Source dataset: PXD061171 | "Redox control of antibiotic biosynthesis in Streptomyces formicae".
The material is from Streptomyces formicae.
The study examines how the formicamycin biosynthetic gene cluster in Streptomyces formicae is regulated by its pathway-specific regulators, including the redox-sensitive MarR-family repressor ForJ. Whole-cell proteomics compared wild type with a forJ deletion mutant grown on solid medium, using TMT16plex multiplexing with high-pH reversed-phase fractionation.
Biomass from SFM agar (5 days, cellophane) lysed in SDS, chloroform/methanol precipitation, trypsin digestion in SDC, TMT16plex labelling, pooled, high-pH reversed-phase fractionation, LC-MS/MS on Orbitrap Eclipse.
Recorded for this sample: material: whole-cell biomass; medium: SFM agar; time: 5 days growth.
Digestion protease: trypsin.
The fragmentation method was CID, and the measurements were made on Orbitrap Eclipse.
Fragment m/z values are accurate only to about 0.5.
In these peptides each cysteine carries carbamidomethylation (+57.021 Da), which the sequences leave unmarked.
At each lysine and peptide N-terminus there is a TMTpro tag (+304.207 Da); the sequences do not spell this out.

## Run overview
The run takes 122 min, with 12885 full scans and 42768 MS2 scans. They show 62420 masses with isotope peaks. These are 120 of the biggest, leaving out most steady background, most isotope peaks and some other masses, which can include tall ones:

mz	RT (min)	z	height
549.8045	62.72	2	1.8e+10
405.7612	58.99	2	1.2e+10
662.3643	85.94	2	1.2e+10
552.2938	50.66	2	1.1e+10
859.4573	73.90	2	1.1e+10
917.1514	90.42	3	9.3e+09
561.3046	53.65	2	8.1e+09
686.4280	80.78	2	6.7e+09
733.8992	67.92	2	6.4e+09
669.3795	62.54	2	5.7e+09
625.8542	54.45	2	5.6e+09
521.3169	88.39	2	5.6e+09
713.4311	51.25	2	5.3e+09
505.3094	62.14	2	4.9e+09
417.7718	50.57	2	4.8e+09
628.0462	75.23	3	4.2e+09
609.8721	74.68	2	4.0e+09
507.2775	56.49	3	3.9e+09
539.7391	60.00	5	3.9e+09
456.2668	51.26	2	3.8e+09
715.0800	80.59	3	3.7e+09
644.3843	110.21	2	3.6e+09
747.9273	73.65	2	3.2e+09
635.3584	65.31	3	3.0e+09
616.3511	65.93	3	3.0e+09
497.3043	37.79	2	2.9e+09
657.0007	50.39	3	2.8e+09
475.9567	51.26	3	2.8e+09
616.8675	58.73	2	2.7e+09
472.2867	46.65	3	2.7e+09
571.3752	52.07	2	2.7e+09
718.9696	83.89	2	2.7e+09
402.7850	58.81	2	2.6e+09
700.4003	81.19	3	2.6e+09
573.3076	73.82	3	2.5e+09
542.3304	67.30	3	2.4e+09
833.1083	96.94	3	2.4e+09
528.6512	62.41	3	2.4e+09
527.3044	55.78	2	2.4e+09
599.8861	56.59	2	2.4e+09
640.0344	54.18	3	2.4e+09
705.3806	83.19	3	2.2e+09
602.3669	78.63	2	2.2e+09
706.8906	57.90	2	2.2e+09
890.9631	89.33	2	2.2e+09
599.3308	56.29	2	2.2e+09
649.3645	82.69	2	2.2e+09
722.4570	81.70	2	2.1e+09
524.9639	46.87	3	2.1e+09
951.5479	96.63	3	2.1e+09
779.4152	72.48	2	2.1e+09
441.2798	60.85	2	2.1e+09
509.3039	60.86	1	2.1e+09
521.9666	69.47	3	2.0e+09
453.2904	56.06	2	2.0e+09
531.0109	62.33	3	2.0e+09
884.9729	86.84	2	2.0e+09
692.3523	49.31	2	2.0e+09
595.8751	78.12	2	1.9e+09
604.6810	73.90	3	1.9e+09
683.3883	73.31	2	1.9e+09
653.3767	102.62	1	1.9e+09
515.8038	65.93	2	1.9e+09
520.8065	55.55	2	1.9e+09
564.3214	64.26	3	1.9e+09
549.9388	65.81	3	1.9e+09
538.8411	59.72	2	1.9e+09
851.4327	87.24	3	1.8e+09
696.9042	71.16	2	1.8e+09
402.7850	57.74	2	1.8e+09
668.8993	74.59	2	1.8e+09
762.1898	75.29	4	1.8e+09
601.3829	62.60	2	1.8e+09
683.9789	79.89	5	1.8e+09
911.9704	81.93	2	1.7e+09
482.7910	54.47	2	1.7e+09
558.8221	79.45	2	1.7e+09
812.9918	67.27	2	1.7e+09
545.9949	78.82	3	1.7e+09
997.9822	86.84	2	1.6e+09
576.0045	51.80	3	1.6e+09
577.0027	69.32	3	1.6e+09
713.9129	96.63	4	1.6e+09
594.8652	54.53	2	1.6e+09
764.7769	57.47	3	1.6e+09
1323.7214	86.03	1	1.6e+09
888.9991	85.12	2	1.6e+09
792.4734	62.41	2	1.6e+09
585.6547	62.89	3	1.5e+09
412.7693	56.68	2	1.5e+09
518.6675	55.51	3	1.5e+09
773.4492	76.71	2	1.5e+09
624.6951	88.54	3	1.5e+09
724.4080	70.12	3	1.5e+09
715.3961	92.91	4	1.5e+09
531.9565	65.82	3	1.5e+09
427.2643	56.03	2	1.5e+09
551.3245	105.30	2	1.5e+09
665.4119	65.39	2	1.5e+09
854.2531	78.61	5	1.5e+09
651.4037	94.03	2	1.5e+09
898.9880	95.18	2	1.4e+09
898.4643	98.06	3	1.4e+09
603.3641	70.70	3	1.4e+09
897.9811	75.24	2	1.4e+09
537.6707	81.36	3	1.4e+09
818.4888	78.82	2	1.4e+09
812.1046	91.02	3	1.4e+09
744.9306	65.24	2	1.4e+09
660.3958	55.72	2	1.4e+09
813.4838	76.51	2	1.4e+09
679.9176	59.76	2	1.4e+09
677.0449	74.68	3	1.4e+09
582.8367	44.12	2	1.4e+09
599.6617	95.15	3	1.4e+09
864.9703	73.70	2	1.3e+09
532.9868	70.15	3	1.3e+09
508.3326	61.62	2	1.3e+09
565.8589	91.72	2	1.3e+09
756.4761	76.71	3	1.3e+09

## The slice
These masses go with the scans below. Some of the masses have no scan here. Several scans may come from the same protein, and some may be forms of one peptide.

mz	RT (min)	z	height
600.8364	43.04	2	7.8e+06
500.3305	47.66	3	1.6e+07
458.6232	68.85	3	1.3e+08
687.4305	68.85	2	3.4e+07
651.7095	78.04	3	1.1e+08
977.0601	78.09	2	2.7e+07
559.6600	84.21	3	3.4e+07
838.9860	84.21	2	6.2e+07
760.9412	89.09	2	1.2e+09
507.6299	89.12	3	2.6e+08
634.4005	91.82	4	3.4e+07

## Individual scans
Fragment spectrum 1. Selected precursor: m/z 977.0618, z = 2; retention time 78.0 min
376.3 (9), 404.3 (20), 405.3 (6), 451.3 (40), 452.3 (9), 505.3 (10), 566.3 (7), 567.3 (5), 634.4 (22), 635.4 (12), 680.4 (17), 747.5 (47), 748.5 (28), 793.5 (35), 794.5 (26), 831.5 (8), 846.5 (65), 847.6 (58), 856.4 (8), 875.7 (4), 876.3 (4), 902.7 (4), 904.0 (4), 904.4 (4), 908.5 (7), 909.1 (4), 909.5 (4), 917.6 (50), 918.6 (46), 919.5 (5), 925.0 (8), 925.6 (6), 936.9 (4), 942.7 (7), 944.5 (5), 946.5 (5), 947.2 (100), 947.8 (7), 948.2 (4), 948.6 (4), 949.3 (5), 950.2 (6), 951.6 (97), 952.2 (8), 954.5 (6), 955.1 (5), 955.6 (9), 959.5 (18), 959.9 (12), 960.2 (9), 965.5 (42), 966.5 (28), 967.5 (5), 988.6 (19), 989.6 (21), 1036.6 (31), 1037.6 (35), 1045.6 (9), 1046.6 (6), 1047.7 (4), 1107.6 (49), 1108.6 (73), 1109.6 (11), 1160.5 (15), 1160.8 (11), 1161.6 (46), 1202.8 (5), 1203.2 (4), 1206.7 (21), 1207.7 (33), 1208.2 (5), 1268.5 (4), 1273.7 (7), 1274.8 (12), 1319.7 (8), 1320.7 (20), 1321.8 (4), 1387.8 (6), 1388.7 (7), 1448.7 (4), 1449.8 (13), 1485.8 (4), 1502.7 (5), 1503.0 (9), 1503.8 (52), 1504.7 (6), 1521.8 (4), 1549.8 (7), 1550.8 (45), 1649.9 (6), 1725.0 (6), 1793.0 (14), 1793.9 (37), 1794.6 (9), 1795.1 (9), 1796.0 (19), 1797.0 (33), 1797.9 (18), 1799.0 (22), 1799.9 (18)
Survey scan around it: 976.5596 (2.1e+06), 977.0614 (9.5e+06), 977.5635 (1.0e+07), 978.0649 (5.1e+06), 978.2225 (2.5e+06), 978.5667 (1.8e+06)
Explained peaks: 451.3 = y1 +K, 566.3 = y2 +D, 680.4 = y3 +N, 793.5 = y4 +L, 908.5 = y5 +D, 965.5 = y6 +G, 1036.6 = y7 +A, 1107.6 = y8 +A, 1206.7 = y9 +V, 1319.7 = y10 +L, 1448.7 = y11 +E, 1549.8 = y12 +T, 404.3 = b1 +V, 505.3 = b2 +T, 634.4 = b3 +E, 747.5 = b4 +L, 846.5 = b5 +V, 917.6 = b6 +A, 988.6 = b7 +A, 1045.6 = b8 +G, 1273.7 = b10 +DL, 1387.8 = b11 +N, 1502.7 = b12 +D, 1485.8 = b12-NH3, 376.3 = a1, 405.3 = b1 isotope, 452.3 = y1 isotope, 635.4 = b3 isotope, 748.5 = b4 isotope, 966.5 = y6 isotope, 1046.6 = b8 isotope
First choice: VTELVAAGDLNDK, probability 0.99
Source protein: Aspartyl/glutamyl-tRNA(Asn/Gln) amidotransferase subunit B (gatB, A0A291QGN3)

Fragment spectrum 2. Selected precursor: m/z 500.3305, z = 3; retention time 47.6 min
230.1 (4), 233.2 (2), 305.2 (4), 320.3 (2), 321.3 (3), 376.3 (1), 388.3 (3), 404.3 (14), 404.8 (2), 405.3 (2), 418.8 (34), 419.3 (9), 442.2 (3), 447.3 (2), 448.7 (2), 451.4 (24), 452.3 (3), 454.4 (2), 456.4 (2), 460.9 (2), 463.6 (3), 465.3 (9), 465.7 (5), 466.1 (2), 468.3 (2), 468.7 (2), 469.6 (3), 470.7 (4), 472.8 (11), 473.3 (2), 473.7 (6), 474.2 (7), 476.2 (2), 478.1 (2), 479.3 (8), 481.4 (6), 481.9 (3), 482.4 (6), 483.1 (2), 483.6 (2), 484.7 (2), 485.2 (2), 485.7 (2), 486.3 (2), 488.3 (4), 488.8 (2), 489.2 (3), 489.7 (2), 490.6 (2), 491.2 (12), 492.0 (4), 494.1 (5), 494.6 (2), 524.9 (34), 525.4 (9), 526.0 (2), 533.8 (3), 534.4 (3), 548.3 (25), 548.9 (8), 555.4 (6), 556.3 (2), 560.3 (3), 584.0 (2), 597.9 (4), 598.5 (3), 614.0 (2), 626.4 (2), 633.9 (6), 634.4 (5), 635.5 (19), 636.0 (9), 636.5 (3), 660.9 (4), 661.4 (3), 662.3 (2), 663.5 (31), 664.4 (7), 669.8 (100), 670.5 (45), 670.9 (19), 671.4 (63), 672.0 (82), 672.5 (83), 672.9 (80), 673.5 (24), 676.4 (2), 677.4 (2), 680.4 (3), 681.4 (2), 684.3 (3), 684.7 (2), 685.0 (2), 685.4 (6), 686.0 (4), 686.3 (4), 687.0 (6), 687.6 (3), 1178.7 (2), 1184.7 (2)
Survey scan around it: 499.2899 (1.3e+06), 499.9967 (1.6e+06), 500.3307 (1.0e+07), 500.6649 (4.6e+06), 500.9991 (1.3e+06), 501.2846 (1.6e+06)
Explained peaks: nothing assigned
First choice: none found

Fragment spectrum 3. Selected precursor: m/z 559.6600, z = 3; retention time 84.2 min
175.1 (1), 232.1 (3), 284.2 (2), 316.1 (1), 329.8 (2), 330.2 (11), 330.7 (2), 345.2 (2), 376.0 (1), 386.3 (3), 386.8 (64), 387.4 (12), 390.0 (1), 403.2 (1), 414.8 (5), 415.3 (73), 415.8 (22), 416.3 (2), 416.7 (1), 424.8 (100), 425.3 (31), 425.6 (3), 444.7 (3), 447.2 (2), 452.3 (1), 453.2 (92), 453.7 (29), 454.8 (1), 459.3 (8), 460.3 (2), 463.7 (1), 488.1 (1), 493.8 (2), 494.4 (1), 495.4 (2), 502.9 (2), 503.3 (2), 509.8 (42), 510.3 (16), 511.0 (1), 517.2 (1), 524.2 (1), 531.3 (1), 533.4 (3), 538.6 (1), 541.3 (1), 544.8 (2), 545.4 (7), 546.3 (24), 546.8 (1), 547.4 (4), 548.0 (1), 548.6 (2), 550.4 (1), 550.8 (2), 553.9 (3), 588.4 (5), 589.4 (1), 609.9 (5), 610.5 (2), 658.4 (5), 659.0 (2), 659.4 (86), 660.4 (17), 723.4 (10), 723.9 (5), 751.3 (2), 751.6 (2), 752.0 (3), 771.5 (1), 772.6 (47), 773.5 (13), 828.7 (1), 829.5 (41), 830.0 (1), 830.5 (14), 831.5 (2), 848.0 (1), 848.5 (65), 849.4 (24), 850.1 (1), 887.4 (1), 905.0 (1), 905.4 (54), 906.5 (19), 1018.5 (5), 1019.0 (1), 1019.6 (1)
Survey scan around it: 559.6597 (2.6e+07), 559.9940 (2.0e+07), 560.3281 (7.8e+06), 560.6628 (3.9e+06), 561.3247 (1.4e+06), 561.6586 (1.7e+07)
Explained peaks: 232.1 = y2 +GR, 459.3 = y4 +NI, 588.4 = y5 +E, 751.3 = y6 +Y, 848.5 = y7 +P, 424.8 = y7 2+, 905.4 = y8 +G, 453.2 = y8 2+, 1018.5 = y9 +L, 509.8 = y9 2+, 546.3 = b3 +AGL, 659.4 = b4 +I, 330.2 = b4 2+, 772.6 = b5 +L, 386.8 = b5 2+, 829.5 = b6 +G, 545.4 = b8 2+ +PY, 609.9 = b9 2+ +E, 723.4 = b11 2+ +NI, 752.0 = b12 2+ +G, 415.3 = b6 2+ or b2-H2O, 553.9 = precursor-H2O 3+, 460.3 = y4 isotope, 589.4 = y5 isotope, 660.4 = b4 isotope, 773.5 = b5 isotope, 849.4 = y7 isotope, 906.5 = y8 isotope
First choice: AGLILGPYENIGR, probability 0.99
Source protein: Putative reductase (KY5_2208, A0A291Q6T4)

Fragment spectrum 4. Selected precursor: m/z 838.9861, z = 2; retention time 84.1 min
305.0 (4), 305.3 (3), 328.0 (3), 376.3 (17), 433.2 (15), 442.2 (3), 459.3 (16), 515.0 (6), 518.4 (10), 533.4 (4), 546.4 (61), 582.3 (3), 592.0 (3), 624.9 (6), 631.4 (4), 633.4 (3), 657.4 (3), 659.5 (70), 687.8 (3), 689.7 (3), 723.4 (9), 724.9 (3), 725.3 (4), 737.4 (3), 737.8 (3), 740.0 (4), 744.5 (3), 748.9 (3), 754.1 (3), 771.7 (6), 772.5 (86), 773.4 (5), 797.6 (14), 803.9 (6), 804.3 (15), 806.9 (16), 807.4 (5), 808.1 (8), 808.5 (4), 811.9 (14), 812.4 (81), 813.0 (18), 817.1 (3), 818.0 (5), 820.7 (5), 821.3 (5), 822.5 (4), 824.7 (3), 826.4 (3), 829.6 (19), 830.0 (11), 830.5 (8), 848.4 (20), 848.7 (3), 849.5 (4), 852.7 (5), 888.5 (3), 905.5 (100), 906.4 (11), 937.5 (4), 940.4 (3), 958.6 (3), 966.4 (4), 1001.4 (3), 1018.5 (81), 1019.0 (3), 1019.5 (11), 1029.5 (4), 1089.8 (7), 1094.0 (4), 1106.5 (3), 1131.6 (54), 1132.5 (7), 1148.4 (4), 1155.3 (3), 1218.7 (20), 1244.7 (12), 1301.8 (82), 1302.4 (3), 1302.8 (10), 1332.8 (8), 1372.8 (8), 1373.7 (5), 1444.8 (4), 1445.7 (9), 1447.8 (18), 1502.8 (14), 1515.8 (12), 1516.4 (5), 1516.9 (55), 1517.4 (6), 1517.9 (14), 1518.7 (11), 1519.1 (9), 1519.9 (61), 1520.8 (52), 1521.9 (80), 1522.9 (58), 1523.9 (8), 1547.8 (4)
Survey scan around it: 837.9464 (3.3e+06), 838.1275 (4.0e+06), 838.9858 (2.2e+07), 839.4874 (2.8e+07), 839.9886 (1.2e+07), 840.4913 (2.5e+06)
The same neutral mass as scan 3, at another charge and at about the same time. The peaks in common include that scan's b3, b4, b5, b6, y4, y7, y8 and y9.
Explained peaks: 459.3 = y4, 848.4 = y7 +PYE, 905.5 = y8 +G, 1018.5 = y9 +L, 1131.6 = y10 +I, 1244.7 = y11 +L, 1301.8 = y12 +G, 376.3 = b1 +A, 433.2 = b2 +G, 546.4 = b3 +L, 659.5 = b4 +I, 772.5 = b5 +L, 829.6 = b6 +G, 1089.8 = b8 +PY, 1218.7 = b9 +E, 1332.8 = b10 +N, 1502.8 = b12 +IG, 888.5 = y8-NH3, 518.4 = a3, 631.4 = a4, 744.5 = a5, 830.0 = precursor-H2O 2+, 773.4 = b5 isotope, 906.4 = y8 isotope, 1132.5 = y10 isotope
First choice: AGLILGPYENIGR, probability 0.99
Source protein: Putative reductase (KY5_2208, A0A291Q6T4)

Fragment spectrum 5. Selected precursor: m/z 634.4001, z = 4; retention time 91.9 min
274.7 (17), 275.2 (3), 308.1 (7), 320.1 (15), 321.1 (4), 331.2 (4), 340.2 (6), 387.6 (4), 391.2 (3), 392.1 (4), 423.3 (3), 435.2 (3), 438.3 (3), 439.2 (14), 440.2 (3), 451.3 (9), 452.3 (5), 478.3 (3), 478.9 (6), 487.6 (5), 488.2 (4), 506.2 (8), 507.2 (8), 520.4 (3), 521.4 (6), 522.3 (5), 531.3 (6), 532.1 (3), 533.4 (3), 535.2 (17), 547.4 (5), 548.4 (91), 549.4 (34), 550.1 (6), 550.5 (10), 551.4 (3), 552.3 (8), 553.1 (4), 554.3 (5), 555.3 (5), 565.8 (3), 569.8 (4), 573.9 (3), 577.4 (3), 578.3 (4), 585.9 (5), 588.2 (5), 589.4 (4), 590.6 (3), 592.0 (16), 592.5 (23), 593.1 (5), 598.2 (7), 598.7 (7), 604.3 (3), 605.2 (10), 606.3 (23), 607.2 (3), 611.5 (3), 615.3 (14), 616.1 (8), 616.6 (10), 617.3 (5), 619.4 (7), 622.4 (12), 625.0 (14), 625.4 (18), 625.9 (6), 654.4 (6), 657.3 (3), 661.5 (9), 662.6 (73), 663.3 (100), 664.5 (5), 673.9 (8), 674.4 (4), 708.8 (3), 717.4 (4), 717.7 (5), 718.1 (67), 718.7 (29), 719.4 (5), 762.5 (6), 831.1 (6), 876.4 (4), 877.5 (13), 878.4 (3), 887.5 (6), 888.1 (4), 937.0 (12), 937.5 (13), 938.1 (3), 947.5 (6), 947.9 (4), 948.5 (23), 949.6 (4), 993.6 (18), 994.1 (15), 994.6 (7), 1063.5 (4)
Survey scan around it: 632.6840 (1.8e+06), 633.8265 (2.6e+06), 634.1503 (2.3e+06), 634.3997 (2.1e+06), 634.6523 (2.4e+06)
Explained peaks: 451.3 = y1 +K, 937.5 = y11 2+, 625.4 = y11 3+, 994.1 = y12 2+ +L, 663.3 = y12 3+, 548.4 = b2 +SR, 274.7 = b2 2+, 661.5 = b3 +L, 616.6 = b9 2+, 549.4 = b2 isotope
First choice: SRLLAATLTPWKHK, probability 0.40 / anything else, probability 0.60
Source protein: Universal stress protein family (KY5_7212c, A0A291QK80), if the peptide is right

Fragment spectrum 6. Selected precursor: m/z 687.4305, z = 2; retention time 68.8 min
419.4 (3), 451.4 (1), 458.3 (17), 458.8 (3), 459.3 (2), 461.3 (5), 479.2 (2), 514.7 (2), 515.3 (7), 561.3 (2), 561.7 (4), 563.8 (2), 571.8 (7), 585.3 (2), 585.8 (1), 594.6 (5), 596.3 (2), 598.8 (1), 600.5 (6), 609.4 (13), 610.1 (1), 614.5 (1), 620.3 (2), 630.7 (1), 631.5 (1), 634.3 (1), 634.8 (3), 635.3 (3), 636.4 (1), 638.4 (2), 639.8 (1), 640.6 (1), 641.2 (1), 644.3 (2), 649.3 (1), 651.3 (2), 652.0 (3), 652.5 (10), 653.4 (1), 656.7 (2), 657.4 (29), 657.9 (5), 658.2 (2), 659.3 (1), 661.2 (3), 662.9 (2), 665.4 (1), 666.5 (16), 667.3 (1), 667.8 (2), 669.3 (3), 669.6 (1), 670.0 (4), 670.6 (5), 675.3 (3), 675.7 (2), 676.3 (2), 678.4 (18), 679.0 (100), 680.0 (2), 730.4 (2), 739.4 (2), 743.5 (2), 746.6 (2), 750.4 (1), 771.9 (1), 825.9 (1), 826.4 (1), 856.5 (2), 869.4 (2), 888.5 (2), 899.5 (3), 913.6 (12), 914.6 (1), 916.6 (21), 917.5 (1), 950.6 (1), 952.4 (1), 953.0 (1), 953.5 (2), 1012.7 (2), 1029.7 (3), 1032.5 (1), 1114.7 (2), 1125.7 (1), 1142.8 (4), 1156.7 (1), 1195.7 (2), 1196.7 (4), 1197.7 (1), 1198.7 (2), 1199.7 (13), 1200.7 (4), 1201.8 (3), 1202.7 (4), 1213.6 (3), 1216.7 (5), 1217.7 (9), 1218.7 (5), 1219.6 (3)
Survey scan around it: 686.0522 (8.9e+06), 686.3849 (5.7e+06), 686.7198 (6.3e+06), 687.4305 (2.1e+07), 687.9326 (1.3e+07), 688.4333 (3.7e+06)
Explained peaks: 458.3 = y4, 913.6 = y9, 461.3 = b1 +R, 916.6 = b6, 1029.7 = b7 +I, 1142.8 = b8 +I, 1199.7 = b9 +G, 899.5 = b6-NH3, 678.4 = precursor-H2O 2+, 914.6 = y9 isotope, 917.5 = b6 isotope, 1200.7 = b9 isotope
First choice: RGLVGEIIGR, probability 0.99
Source protein: Nucleoside diphosphate kinase (ndk, A0A291Q8J3)

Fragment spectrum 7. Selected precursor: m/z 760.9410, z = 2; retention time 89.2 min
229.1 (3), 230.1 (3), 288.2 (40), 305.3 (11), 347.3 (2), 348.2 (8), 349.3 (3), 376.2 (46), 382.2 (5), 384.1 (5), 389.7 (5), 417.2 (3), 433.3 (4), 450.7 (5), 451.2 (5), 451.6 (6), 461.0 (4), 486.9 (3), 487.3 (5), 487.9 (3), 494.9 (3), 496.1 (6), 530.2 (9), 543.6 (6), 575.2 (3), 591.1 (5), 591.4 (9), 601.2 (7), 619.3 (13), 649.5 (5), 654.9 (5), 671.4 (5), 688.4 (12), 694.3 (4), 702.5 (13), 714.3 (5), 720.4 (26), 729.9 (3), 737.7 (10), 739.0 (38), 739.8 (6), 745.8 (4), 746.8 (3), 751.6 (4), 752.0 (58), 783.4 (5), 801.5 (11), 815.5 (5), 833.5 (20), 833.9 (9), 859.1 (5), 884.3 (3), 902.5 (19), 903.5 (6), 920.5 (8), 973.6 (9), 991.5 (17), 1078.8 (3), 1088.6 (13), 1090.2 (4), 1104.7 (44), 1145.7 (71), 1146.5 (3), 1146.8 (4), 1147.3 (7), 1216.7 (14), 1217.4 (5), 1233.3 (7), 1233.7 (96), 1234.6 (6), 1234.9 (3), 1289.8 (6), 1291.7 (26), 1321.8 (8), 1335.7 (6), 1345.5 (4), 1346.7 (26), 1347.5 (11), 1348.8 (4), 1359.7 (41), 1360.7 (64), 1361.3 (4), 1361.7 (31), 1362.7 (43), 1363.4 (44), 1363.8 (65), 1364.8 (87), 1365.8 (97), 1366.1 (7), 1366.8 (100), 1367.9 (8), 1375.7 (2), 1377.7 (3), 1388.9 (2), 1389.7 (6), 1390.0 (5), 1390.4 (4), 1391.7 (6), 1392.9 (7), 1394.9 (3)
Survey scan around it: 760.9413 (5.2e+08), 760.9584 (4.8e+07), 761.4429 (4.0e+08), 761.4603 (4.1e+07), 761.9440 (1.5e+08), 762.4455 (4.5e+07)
Explained peaks: 288.2 = y2 +LR, 417.2 = y3 +E, 530.2 = y4 +L, 688.4 = y6 +SA, 801.5 = y7 +I, 902.5 = y8 +T, 1088.6 = y9 +W, 1145.7 = y10 +G, 376.2 = b1 +A, 433.3 = b2 +G, 619.3 = b3 +W, 720.4 = b4 +T, 833.5 = b5 +I, 920.5 = b6 +S, 991.5 = b7 +A, 1104.7 = b8 +L, 1233.7 = b9 +E, 1346.7 = b10 +L, 671.4 = y6-NH3, 783.4 = y7-H2O, 702.5 = b4-H2O, 815.5 = b5-H2O, 973.6 = b7-H2O, 1216.7 = b9-NH3, 348.2 = a1, 591.4 = a3, 752.0 = precursor-H2O 2+, 903.5 = y8 isotope, 1234.6 = b9 isotope
First choice: AGWTISALELR, probability 0.99
Source protein: Nucleoside diphosphate kinase (ndk, A0A291Q8J3)

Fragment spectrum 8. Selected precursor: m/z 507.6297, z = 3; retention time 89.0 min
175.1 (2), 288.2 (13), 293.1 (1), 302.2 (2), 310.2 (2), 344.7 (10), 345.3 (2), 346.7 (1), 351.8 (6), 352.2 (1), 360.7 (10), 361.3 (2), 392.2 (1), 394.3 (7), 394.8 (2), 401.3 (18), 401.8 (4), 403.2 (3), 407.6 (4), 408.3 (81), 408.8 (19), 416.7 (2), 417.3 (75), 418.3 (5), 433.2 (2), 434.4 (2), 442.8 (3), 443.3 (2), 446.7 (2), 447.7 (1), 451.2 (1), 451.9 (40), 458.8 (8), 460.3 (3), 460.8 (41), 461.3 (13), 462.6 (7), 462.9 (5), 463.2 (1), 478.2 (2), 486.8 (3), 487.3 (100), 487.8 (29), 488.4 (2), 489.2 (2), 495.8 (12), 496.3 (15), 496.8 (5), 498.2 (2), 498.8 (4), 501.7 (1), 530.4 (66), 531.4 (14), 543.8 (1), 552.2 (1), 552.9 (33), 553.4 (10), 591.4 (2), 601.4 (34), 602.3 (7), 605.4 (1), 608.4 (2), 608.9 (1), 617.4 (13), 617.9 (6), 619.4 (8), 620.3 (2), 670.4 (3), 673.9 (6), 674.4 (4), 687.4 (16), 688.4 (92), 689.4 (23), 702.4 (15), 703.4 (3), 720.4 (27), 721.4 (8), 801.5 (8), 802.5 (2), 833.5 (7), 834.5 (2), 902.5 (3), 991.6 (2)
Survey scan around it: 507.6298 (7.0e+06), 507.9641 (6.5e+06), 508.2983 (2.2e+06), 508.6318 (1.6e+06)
Same neutral mass as scan 7, at another charge and at about the same time. The peaks in common include scan 7's b4, b5, b7, y2, y3, y4, y6 and y7.
Explained peaks: 175.1 = y1 +R, 288.2 = y2 +L, 417.3 = y3 +E, 530.4 = y4 +L, 601.4 = y5 +A, 688.4 = y6 +S, 344.7 = y6 2+, 801.5 = y7 +I, 401.3 = y7 2+, 451.9 = y8 2+ +T, 619.4 = b3 +AGW, 720.4 = b4 +T, 360.7 = b4 2+, 833.5 = b5 +I, 460.8 = b6 2+ +S, 991.6 = b7 +A, 496.3 = b7 2+, 552.9 = b8 2+ +L, 617.4 = b9 2+ +E, 673.9 = b10 2+ +L, 670.4 = y6-H2O, 702.4 = b4-H2O, 408.3 = b5-H2O 2+, 487.3 = b7-H2O 2+, 591.4 = a3, 418.3 = y3 isotope, 531.4 = y4 isotope, 602.3 = y5 isotope, 620.3 = b3 isotope, 689.4 = y6 isotope, 703.4 = b4-H2O isotope, 721.4 = b4 isotope, 802.5 = y7 isotope, 834.5 = b5 isotope
First choice: AGWTISALELR, probability 0.99
Source protein: Nucleoside diphosphate kinase (ndk, A0A291Q8J3)

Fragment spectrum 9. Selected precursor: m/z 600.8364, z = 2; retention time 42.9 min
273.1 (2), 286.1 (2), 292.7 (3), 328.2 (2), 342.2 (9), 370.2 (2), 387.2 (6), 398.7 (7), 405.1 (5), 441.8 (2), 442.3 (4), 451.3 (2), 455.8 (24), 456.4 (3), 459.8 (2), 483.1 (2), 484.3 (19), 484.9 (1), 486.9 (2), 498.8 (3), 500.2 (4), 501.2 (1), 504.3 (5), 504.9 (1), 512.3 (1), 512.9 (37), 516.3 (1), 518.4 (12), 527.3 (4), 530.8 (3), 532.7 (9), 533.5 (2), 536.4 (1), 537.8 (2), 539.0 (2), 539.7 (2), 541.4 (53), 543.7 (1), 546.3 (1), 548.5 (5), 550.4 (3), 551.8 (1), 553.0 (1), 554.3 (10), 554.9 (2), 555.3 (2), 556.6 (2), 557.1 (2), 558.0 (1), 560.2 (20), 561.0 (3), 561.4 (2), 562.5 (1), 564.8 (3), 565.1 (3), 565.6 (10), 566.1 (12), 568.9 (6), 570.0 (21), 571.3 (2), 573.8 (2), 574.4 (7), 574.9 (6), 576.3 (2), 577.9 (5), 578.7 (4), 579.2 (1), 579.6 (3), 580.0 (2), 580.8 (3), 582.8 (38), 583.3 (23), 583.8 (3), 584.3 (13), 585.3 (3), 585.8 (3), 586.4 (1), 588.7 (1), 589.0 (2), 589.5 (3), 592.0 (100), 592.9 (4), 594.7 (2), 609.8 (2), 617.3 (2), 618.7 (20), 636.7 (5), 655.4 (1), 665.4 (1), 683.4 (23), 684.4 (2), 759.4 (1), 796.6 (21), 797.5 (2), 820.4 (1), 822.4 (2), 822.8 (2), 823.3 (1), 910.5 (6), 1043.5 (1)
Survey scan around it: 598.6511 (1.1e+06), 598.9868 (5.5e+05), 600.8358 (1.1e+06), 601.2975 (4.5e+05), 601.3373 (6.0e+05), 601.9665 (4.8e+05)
Explained peaks: 405.1 = y5, 518.4 = y6 +L, 617.3 = y7 +V, 442.3 = b1 +H, 584.3 = b3 +AA, 683.4 = b4 +V, 796.6 = b5 +L, 910.5 = b6 +N, 455.8 = b6 2+, 484.3 = b7 2+ +G, 512.9 = b8 2+ +G, 541.4 = b9 2+ +G, 273.1 = y4-H2O, 387.2 = y5-H2O, 500.2 = y6-H2O, 592.0 = precursor-H2O 2+, 501.2 = y6-H2O isotope, 585.3 = b3 isotope, 684.4 = b4 isotope, 797.5 = b5 isotope
First choice: HAAVLNGGGT, probability 0.99
Source protein: Aspartyl/glutamyl-tRNA(Asn/Gln) amidotransferase subunit B (gatB, A0A291QGN3)

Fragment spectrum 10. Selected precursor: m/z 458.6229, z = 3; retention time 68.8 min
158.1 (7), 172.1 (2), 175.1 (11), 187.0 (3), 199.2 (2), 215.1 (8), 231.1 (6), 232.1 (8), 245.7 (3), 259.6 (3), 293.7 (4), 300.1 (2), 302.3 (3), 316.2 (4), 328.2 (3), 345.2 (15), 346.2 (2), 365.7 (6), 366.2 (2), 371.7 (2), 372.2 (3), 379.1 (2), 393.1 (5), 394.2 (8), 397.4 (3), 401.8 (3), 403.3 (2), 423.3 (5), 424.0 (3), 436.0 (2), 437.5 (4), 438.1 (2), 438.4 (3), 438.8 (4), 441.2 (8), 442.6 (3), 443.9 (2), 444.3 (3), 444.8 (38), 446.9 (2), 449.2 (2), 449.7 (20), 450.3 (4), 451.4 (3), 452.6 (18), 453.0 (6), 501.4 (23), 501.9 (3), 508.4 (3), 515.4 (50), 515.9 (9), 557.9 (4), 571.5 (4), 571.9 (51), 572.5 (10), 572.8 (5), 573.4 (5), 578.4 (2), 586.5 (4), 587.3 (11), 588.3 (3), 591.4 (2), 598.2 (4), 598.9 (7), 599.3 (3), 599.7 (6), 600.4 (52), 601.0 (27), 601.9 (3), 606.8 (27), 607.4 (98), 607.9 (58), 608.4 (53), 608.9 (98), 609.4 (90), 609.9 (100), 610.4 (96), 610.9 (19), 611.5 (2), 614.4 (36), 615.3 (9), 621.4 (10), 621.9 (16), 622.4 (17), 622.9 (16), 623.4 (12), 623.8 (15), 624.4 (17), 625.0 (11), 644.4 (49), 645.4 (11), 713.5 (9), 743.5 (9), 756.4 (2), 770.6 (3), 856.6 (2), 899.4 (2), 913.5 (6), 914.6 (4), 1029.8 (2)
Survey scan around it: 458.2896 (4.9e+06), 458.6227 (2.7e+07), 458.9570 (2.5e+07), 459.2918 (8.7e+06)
Explained peaks: 175.1 = y1 +R, 232.1 = y2 +G, 345.2 = y3 +I, 587.3 = y5 +EI, 644.4 = y6 +G, 743.5 = y7 +V, 372.2 = y7 2+, 856.6 = y8 +L, 913.5 = y9 +G, 1029.8 = b7, 515.4 = b7 2+, 571.9 = b8 2+ +I, 600.4 = b9 2+ +G, 215.1 = y2-NH3, 501.4 = b2-NH3, 614.4 = b3-NH3, 713.5 = b4-NH3, 449.7 = b6-H2O 2+, 452.6 = precursor-H2O 3+, 588.3 = y5 isotope, 615.3 = b3-NH3 isotope, 645.4 = y6 isotope, 914.6 = y9 isotope
First choice: RGLVGEIIGR, probability 0.99
Source protein: Nucleoside diphosphate kinase (ndk, A0A291Q8J3)

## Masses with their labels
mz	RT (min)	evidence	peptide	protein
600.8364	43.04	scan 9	HAAVLNGGGT	gatB
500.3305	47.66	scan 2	unlabelled	-
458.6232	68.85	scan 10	RGLVGEIIGR	ndk
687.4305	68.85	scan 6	RGLVGEIIGR	ndk
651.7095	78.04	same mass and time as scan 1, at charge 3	VTELVAAGDLNDK	gatB
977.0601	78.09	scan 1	VTELVAAGDLNDK	gatB
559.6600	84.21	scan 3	AGLILGPYENIGR	Putative reductase (A0A291Q6T4)
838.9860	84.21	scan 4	AGLILGPYENIGR	Putative reductase (A0A291Q6T4)
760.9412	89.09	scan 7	AGWTISALELR	ndk
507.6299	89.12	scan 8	AGWTISALELR	ndk
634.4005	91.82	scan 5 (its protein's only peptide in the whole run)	SRLLAATLTPWKHK (only a guess)	Universal stress protein family (A0A291QK80), if the peptide is right (rests on one peptide)

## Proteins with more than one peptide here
- Scans 1 and 9: 2 peptides of Aspartyl/glutamyl-tRNA(Asn/Gln) amidotransferase subunit B (gatB, A0A291QGN3). These scans cover residues 259-268 and 399-411 of its 504 residues.
- Scans 6, 7, 8 and 10: 2 peptides of Nucleoside diphosphate kinase (ndk, A0A291Q8J3). These scans cover residues 16-25 and 30-40 of its 137 residues.